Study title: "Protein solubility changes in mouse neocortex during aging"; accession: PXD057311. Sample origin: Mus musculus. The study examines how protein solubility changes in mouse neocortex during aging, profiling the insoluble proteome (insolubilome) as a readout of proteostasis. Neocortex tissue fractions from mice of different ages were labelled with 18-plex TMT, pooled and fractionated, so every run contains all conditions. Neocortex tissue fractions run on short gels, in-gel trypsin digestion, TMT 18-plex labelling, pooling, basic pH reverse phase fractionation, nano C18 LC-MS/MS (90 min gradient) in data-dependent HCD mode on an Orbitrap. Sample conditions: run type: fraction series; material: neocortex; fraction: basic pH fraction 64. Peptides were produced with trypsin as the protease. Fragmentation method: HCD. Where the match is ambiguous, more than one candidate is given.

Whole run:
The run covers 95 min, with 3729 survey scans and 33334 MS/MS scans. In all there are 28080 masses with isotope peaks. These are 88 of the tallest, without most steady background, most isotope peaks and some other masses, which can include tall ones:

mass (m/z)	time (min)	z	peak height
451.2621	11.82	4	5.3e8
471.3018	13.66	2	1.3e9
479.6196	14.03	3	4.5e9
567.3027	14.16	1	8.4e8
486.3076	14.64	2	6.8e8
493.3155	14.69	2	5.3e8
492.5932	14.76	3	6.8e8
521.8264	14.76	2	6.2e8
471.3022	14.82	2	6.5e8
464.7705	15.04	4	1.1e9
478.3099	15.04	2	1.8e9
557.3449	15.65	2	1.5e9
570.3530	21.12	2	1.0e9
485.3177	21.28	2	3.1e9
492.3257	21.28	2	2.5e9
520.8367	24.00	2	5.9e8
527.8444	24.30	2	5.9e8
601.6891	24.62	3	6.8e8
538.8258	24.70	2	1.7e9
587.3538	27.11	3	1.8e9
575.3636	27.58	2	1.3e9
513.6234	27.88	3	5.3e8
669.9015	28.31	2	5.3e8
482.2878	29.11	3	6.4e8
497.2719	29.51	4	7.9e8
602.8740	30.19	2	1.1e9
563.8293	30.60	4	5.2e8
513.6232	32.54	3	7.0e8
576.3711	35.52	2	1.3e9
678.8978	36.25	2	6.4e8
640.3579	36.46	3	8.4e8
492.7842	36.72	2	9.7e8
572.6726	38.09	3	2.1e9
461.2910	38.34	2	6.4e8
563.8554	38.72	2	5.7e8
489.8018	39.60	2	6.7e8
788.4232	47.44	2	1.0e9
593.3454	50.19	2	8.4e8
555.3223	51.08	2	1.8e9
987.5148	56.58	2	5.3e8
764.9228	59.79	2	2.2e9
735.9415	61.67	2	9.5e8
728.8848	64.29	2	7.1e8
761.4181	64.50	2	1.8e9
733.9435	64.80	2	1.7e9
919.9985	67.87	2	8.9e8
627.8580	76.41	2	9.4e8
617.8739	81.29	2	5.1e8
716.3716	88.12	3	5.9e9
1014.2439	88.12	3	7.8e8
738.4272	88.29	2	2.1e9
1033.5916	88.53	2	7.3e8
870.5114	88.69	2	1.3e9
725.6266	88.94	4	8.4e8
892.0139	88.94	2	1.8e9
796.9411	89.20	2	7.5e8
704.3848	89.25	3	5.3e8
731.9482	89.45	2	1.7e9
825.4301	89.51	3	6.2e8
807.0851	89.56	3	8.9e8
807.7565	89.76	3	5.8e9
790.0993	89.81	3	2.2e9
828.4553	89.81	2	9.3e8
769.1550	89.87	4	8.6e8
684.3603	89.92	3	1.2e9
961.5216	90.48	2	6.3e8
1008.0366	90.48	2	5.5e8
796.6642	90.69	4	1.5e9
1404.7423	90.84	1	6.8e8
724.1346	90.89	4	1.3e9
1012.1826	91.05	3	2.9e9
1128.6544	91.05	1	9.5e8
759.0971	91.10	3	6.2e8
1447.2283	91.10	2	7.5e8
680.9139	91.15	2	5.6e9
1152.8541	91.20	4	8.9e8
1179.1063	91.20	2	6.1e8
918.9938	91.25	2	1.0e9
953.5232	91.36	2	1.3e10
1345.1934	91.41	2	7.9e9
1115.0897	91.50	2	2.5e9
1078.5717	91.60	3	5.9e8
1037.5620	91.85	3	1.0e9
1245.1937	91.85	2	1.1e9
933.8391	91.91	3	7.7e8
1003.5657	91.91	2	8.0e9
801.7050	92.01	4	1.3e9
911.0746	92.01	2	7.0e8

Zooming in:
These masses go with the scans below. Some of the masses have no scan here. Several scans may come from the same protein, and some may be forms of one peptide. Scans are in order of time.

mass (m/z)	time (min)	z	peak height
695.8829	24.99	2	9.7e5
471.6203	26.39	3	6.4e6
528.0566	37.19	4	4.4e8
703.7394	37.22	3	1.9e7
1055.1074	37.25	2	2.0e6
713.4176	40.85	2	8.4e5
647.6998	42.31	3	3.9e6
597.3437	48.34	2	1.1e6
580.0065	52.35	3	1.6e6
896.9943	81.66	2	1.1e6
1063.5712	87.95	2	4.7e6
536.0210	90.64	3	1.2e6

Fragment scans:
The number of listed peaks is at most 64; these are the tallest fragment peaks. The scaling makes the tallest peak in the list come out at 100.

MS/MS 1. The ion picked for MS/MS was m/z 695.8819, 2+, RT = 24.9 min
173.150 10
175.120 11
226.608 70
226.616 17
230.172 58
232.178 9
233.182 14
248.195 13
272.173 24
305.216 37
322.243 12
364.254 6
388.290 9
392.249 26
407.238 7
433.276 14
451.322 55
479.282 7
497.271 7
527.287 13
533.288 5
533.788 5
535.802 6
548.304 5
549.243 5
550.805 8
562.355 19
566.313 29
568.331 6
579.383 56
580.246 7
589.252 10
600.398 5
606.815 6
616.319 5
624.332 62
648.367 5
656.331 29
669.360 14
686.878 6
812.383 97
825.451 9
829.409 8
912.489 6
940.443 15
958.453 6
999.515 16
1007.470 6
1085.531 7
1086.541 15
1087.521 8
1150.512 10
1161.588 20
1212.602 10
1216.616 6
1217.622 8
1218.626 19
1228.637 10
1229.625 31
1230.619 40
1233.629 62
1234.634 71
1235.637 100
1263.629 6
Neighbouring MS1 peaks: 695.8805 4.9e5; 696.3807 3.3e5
Ions assigned: 451.322 -> y1 +K(+304.21), 579.383 -> y2 +Q, 825.451 -> y4 +MD, 912.489 -> y5 +S, 999.515 -> y6 +S, 392.249 -> b1 +(+304.21)-S, 479.282 -> b2 +S, 566.313 -> b3 +S, 812.383 -> b5 +MD, 940.443 -> b6 +Q, 562.355 -> y2-17, 548.304 -> b3-18, 364.254 -> a1, 686.878 -> precursor-18^2, 305.216 -> intact tag
Best hit: (+304.21)-SSSMDQK(+304.21)
Confidence: high
Competing matches: none found
Protein: Kinesin-like protein KIF1B (Kif1b, Q60575)

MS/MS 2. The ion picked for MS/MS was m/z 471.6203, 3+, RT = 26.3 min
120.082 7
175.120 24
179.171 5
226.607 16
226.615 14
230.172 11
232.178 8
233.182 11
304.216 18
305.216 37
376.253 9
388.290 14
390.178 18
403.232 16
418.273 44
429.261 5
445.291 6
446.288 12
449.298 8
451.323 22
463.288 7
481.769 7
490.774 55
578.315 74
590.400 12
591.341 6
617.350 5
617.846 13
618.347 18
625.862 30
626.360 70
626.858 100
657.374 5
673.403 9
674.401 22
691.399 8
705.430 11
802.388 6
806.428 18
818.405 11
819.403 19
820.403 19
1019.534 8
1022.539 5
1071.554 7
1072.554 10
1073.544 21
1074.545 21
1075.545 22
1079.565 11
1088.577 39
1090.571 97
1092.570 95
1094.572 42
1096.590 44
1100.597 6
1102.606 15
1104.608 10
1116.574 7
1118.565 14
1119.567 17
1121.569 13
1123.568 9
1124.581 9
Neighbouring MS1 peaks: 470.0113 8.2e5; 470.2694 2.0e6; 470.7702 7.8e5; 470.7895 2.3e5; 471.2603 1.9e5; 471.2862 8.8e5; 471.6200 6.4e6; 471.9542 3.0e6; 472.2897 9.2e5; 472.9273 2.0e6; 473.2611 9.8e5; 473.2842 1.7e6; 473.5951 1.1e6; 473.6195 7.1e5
Ions assigned: 451.323 -> y1 +K(+304.21), 304.216 -> y2^2 +R, 418.273 -> y4^2 +LD, 376.253 -> b1 +(+304.21)-A, 463.288 -> b2 +S, 578.315 -> b3 +D, 691.399 -> b4 +L, 806.428 -> b5 +D, 481.769 -> b6^2 +R, 590.400 -> y2-17, 705.430 -> y3-17, 305.216 -> intact tag
Best hit: (+304.21)-ASDLDRK(+304.21)
Confidence: high
Competing matches: none found
Protein: Laminin subunit gamma-1 (Lamc1, P02468)

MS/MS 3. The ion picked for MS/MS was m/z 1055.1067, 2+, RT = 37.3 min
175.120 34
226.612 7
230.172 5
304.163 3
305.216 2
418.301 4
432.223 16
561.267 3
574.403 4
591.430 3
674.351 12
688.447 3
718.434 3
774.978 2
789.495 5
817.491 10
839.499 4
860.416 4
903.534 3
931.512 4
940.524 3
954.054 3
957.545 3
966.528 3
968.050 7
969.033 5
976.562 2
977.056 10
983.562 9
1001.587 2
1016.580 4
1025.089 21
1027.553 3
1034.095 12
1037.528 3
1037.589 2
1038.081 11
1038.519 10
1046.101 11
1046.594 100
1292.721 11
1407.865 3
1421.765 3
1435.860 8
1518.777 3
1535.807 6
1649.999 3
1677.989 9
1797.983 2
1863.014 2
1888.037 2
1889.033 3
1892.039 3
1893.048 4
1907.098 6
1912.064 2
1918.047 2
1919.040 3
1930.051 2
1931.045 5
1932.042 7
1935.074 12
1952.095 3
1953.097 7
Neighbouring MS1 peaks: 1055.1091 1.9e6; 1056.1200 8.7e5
Ions assigned: 175.120 -> y1 +R, 304.163 -> y2 +E, 432.223 -> y3 +Q, 561.267 -> y4 +E, 674.351 -> y5 +I, 860.416 -> y7 +GE, 1292.721 -> y8 +K(+304.21), 1421.765 -> y9 +E, 1535.807 -> y10 +N, 418.301 -> b1 +(+304.21)-I, 574.403 -> b2 +R, 688.447 -> b3 +N, 817.491 -> b4 +E, 1435.860 -> b7 +K(+304.21)GE, 718.434 -> b7^2, 774.978 -> b8^2 +I, 1677.989 -> b9 +E, 839.499 -> b9^2, 903.534 -> b10^2 +Q, 968.050 -> b11^2 +E, 1518.777 -> y10-17, 789.495 -> a4, 1407.865 -> a7, 1649.999 -> a9, 1046.101 -> precursor-18^2, 1046.594 -> precursor-17^2, 305.216 -> intact tag
Best hit: (+304.21)-IRNEK(+304.21)GEIEQER
Confidence: high
Competing matches: none found
Protein: Plasma membrane calcium-transporting ATPase 2 (Atp2b2, Q9R0K7) (or a close relative)

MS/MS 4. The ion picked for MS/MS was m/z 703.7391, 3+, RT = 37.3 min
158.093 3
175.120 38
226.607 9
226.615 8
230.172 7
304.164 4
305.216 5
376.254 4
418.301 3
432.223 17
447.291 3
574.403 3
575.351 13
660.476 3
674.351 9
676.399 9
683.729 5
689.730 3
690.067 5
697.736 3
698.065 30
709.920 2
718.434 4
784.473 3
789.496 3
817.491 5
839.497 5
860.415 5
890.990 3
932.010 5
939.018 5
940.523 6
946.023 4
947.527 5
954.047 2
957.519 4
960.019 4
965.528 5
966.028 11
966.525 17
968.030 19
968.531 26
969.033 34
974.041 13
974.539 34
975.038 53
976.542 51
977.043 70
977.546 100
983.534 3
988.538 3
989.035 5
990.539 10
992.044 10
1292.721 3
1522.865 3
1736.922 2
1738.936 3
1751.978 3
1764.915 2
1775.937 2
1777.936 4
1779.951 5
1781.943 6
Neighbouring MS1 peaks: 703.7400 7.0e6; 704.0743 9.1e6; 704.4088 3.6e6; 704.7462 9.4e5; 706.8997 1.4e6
Same neutral mass as scan 3, at another charge and at about the same time. Recurring here: that scan's b7^2, b9^2, y1, y2, y3, y5, y7 and y8.
Ions assigned: 175.120 -> y1 +R, 304.164 -> y2 +E, 432.223 -> y3 +Q, 674.351 -> y5 +IE, 860.415 -> y7 +GE, 1292.721 -> y8 +K(+304.21), 418.301 -> b1 +(+304.21)-I, 574.403 -> b2 +R, 817.491 -> b4 +NE, 718.434 -> b7^2 +K(+304.21)GE, 839.497 -> b9^2 +IE, 158.093 -> y1-17, 709.920 -> b7-17^2, 789.496 -> a4, 697.736 -> precursor-18^3, 698.065 -> precursor-17^3, 676.399 -> int NEK(+304.21), 305.216 -> intact tag
Best hit: (+304.21)-IRNEK(+304.21)GEIEQER
Confidence: high
Competing matches: none found
Protein: Plasma membrane calcium-transporting ATPase 2 (Atp2b2, Q9R0K7) (or a close relative)

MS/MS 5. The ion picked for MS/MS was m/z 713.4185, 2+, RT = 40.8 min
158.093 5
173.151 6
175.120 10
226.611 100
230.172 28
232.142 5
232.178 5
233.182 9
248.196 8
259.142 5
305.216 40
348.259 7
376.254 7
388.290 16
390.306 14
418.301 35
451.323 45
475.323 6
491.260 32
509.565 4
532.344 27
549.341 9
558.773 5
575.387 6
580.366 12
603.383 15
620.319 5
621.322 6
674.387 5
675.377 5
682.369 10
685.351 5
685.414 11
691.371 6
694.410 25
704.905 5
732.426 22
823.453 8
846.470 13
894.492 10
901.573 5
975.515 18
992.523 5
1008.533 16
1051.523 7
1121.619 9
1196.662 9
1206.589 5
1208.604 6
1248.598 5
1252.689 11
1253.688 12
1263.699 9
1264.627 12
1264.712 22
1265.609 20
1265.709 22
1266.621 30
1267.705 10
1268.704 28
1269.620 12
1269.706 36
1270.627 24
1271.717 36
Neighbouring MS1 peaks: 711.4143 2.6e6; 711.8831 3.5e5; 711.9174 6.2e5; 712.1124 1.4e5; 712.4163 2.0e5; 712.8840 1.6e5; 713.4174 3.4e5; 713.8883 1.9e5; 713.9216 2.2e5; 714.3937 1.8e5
Ions assigned: 451.323 -> y1 +K(+304.21), 580.366 -> y2 +E, 694.410 -> y3 +N, 823.453 -> y4 +E, 894.492 -> y5 +A, 1008.533 -> y6 +N, 418.301 -> b1 +(+304.21)-L, 532.344 -> b2 +N, 603.383 -> b3 +A, 732.426 -> b4 +E, 846.470 -> b5 +N, 975.515 -> b6 +E, 390.306 -> a1, 575.387 -> a3, 704.905 -> precursor-17^2, 305.216 -> intact tag
Best hit: (+304.21)-LNAENEK(+304.21)
Confidence: high
Competing matches: none found
Protein: Autophagy-related protein 16-1 (Atg16l1, Q8C0J2)

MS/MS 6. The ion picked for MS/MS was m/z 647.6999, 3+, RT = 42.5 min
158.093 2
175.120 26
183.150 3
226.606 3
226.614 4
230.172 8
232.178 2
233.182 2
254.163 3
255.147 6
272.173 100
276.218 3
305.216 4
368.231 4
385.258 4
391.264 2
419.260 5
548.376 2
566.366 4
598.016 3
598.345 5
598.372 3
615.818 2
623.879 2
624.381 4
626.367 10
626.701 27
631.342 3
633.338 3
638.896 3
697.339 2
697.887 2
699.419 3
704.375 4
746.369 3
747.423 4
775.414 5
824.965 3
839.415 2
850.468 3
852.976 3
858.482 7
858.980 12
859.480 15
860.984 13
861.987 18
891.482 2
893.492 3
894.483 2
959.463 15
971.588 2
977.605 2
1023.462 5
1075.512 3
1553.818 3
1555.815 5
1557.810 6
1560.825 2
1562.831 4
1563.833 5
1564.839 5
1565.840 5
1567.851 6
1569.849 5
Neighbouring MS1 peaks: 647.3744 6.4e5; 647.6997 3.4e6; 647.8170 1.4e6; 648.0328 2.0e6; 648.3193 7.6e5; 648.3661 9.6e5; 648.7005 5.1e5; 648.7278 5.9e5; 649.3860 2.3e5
Ions assigned: 175.120 -> y1 +R, 385.258 -> y3 +PI, 598.372 -> y6 +GGV, 699.419 -> y7 +T, 566.366 -> y8^2 +K(+304.21), 623.879 -> y9^2 +D, 158.093 -> y1-17, 368.231 -> y3-17, 631.342 -> b3-64, 746.369 -> b4-64, 626.367 -> precursor-64^3, 305.216 -> intact tag
Best hit: (+304.21)-M(+15.99)QDDK(+304.21)TGGVPIR
Confidence: medium
Competing matches: (+304.21)-M(+15.99)QDDK(+304.21)TGGVIPR (very low)
The order of two neighbouring residues is in doubt.
Protein: Regulator of G-protein signaling 6 (Rgs6, Q9Z2H2), if the peptide is right

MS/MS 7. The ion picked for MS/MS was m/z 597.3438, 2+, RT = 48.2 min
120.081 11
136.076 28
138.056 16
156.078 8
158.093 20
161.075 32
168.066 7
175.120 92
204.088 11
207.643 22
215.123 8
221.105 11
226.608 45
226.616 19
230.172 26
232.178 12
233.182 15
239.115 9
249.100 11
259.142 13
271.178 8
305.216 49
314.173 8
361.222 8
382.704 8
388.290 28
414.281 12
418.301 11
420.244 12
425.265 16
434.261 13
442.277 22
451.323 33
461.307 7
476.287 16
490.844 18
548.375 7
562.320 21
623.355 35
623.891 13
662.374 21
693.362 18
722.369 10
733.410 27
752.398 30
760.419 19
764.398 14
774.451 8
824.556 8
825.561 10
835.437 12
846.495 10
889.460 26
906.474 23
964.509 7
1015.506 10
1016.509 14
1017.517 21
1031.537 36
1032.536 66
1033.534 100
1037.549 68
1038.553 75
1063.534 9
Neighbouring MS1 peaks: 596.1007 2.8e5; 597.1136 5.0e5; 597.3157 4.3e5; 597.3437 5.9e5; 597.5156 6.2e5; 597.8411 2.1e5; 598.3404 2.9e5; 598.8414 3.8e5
Ions assigned: 175.120 -> y1 +R, 760.419 -> y7, 434.261 -> b1 +(+304.21)-E, 562.320 -> b2 +Q, 693.362 -> b3 +M, 764.398 -> b4 +A, 835.437 -> b5 +A, 906.474 -> b6 +A, 158.093 -> y1-17, 271.178 -> y2-17, 305.216 -> intact tag
Best hit: (+304.21)-EQMAAALR
Confidence: fairly high
Competing matches: none found
Protein: KN motif and ankyrin repeat domain-containing protein 3 (Kank3, Q9Z1P7)

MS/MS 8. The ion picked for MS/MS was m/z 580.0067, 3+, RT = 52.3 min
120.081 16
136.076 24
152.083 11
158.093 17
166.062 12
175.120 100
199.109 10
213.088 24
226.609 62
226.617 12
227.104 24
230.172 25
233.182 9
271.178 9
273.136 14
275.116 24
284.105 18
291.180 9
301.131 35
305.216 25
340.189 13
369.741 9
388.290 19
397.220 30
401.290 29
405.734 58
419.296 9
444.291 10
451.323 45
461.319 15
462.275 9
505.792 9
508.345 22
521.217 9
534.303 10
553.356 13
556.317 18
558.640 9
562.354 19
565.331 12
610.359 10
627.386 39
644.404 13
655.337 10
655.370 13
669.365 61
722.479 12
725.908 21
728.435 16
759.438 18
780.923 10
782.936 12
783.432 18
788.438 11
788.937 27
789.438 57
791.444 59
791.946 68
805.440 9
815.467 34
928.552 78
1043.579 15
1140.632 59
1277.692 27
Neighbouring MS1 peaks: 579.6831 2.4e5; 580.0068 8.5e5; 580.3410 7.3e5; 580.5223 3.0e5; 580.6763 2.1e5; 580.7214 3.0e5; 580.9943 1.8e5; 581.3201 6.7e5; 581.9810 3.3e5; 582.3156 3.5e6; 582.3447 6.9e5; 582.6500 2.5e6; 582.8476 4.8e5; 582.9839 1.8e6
Ions assigned: 175.120 -> y1 +R, 401.290 -> y3 +LL, 627.386 -> y5 +PE, 728.435 -> y6 +T, 815.467 -> y7 +S, 928.552 -> y8 +L, 1043.579 -> y9 +D, 1140.632 -> y10 +P, 1277.692 -> y11 +H, 461.319 -> b1 +(+304.21)-R, 405.734 -> b4^2 +HPD, 462.275 -> b5^2 +L, 505.792 -> b6^2 +S, 556.317 -> b7^2 +T, 669.365 -> b9^2 +PE, 725.908 -> b10^2 +L, 158.093 -> y1-17, 271.178 -> y2-17, 610.359 -> y5-17, 291.180 -> b2-17^2, 397.220 -> b4-17^2, 199.109 -> int TP, 213.088 -> int PD, 227.104 -> int PE, 340.189 -> int PEL, 305.216 -> intact tag
Best hit: (+304.21)-RHPDLSTPELLR
Confidence: high
Competing matches: none found
Protein: Afamin (Afm, O89020)

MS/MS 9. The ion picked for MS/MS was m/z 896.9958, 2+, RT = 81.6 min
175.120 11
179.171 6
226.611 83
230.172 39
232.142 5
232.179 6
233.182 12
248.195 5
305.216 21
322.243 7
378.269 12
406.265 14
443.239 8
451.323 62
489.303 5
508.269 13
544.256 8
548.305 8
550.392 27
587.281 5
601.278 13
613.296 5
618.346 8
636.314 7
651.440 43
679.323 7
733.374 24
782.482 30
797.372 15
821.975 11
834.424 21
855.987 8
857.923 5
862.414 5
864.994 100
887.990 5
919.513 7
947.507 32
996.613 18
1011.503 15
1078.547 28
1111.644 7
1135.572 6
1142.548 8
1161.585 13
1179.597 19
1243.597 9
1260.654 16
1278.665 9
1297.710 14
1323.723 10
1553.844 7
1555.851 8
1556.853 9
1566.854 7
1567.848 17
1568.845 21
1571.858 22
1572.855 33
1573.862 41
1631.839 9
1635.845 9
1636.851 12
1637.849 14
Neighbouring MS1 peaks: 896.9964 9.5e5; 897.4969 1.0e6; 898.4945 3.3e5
Ions assigned: 451.323 -> y1 +K(+304.21), 550.392 -> y2 +V, 651.440 -> y3 +T, 782.482 -> y4 +M, 996.613 -> y6 +TL, 1111.644 -> y7 +D, 406.265 -> b1 +(+304.21)-T, 797.372 -> b4 +M(+15.99)ED, 1011.503 -> b6 +TL, 1142.548 -> b7 +M, 1243.597 -> b8 +T, 1323.723 -> y9-64, 489.303 -> b2-64, 618.346 -> b3-64, 733.374 -> b4-64, 834.424 -> b5-64, 947.507 -> b6-64, 1078.547 -> b7-64, 1179.597 -> b8-64, 1278.665 -> b9-64, 378.269 -> a1, 864.994 -> precursor-64^2, 887.990 -> precursor-18^2, 305.216 -> intact tag
Best hit: (+304.21)-TM(+15.99)EDTLMTVK(+304.21)
Confidence: high
Competing matches: none found
Protein: Arfaptin-2 (Arfip2, Q8K221)

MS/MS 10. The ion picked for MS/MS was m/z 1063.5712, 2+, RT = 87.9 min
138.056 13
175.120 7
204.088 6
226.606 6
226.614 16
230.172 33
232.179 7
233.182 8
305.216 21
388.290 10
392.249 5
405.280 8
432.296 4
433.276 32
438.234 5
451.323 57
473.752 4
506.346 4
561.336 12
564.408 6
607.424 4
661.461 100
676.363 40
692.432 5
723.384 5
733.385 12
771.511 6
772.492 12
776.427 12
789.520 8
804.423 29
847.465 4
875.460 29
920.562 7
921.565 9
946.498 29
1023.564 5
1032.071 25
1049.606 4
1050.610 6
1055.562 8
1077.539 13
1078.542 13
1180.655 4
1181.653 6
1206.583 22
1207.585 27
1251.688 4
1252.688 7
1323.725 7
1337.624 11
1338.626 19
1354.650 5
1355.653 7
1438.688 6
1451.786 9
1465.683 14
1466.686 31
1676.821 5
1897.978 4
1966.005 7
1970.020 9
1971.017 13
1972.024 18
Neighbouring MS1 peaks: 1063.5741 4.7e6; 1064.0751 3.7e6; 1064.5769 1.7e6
Ions assigned: 451.323 -> y1 +K(+304.21), 564.408 -> y2 +L, 661.461 -> y3 +P, 789.520 -> y4 +Q, 920.562 -> y5 +M, 1049.606 -> y6 +E, 1180.655 -> y7 +M, 1251.688 -> y8 +A, 433.276 -> b1 +(+304.21)-Q, 561.336 -> b2 +Q, 676.363 -> b3 +D, 733.385 -> b4 +G, 804.423 -> b5 +A, 875.460 -> b6 +A, 946.498 -> b7 +A, 1077.539 -> b8 +M, 1206.583 -> b9 +E, 1337.624 -> b10 +M, 1465.683 -> b11 +Q, 771.511 -> y4-18, 772.492 -> y4-17, 405.280 -> a1, 776.427 -> a5, 847.465 -> a6, 305.216 -> intact tag, 1078.542 -> b8 13C, 1207.585 -> b9 13C
Best hit: (+304.21)-QQDGAAAMEMQPLK(+304.21)
Confidence: high
Competing matches: none found
Protein: Plasma membrane calcium-transporting ATPase 2 (Atp2b2, Q9R0K7)

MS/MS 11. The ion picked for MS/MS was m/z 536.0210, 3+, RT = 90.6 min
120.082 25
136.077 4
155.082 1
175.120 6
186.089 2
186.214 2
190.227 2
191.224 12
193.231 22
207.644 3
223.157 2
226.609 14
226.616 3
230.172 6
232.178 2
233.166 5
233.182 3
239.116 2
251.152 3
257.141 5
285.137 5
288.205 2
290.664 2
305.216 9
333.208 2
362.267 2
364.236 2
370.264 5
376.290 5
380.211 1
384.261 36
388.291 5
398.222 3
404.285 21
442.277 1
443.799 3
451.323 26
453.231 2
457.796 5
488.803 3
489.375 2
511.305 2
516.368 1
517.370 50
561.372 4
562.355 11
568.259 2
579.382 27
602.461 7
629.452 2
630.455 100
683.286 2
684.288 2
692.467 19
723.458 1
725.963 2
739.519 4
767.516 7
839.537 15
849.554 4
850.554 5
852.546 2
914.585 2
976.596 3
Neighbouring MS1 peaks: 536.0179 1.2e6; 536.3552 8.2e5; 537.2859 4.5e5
Ions assigned: 451.323 -> y1 +K(+304.21), 579.382 -> y2 +Q, 692.467 -> y3 +I, 839.537 -> y4 +F, 976.596 -> y5 +H, 488.803 -> y5^2, 404.285 -> b1 +(+304.21)-V, 517.370 -> b2 +L, 630.455 -> b3 +L, 767.516 -> b4 +H, 384.261 -> b4^2, 914.585 -> b5 +F, 457.796 -> b5^2, 561.372 -> y2-18, 562.355 -> y2-17, 376.290 -> a1, 489.375 -> a2, 602.461 -> a3, 739.519 -> a4, 223.157 -> int LH-28, 251.152 -> int LH, 257.141 -> int HF-28, 285.137 -> int HF, 364.236 -> int LLH, 398.222 -> int LHF, 511.305 -> int LLHF, 120.082 -> imm. F, 305.216 -> intact tag
Best hit: (+304.21)-VLLHFIQK(+304.21)
Confidence: high
Competing matches: none found
Protein: Prostamide/prostaglandin F synthase (Prxl2b, Q9DB60)

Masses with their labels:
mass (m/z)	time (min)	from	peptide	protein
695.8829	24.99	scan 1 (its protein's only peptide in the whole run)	(+304.21)-SSSMDQK(+304.21)	Kif1b (rests on one peptide)
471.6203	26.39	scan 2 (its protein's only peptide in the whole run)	(+304.21)-ASDLDRK(+304.21)	Lamc1 (rests on one peptide)
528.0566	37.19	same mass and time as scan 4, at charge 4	(+304.21)-IRNEK(+304.21)GEIEQER	Atp2b2 (or a close relative)
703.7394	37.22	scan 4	(+304.21)-IRNEK(+304.21)GEIEQER	Atp2b2 (or a close relative)
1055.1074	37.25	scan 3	(+304.21)-IRNEK(+304.21)GEIEQER	Atp2b2 (or a close relative)
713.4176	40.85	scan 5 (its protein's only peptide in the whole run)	(+304.21)-LNAENEK(+304.21)	Atg16l1 (rests on one peptide)
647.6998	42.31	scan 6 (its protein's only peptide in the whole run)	(+304.21)-M(+15.99)QDDK(+304.21)TGGVPIR (uncertain)	Rgs6, if the peptide is right (rests on one peptide)
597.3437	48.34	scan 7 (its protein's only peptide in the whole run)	(+304.21)-EQMAAALR	Kank3 (rests on one peptide)
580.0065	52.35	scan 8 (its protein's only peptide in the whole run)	(+304.21)-RHPDLSTPELLR	Afm (rests on one peptide)
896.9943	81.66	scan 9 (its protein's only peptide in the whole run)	(+304.21)-TM(+15.99)EDTLMTVK(+304.21)	Arfip2 (rests on one peptide)
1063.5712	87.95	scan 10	(+304.21)-QQDGAAAMEMQPLK(+304.21)	Atp2b2
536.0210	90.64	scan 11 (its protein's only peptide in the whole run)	(+304.21)-VLLHFIQK(+304.21)	Prxl2b (rests on one peptide)

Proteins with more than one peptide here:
- Scans 3, 4 and 10: 2 peptides of Plasma membrane calcium-transporting ATPase 2 (Atp2b2, Q9R0K7). These scans cover residues 305-318 and 721-732 of its 1198 residues. 1 of the peptides could also come from a close relative.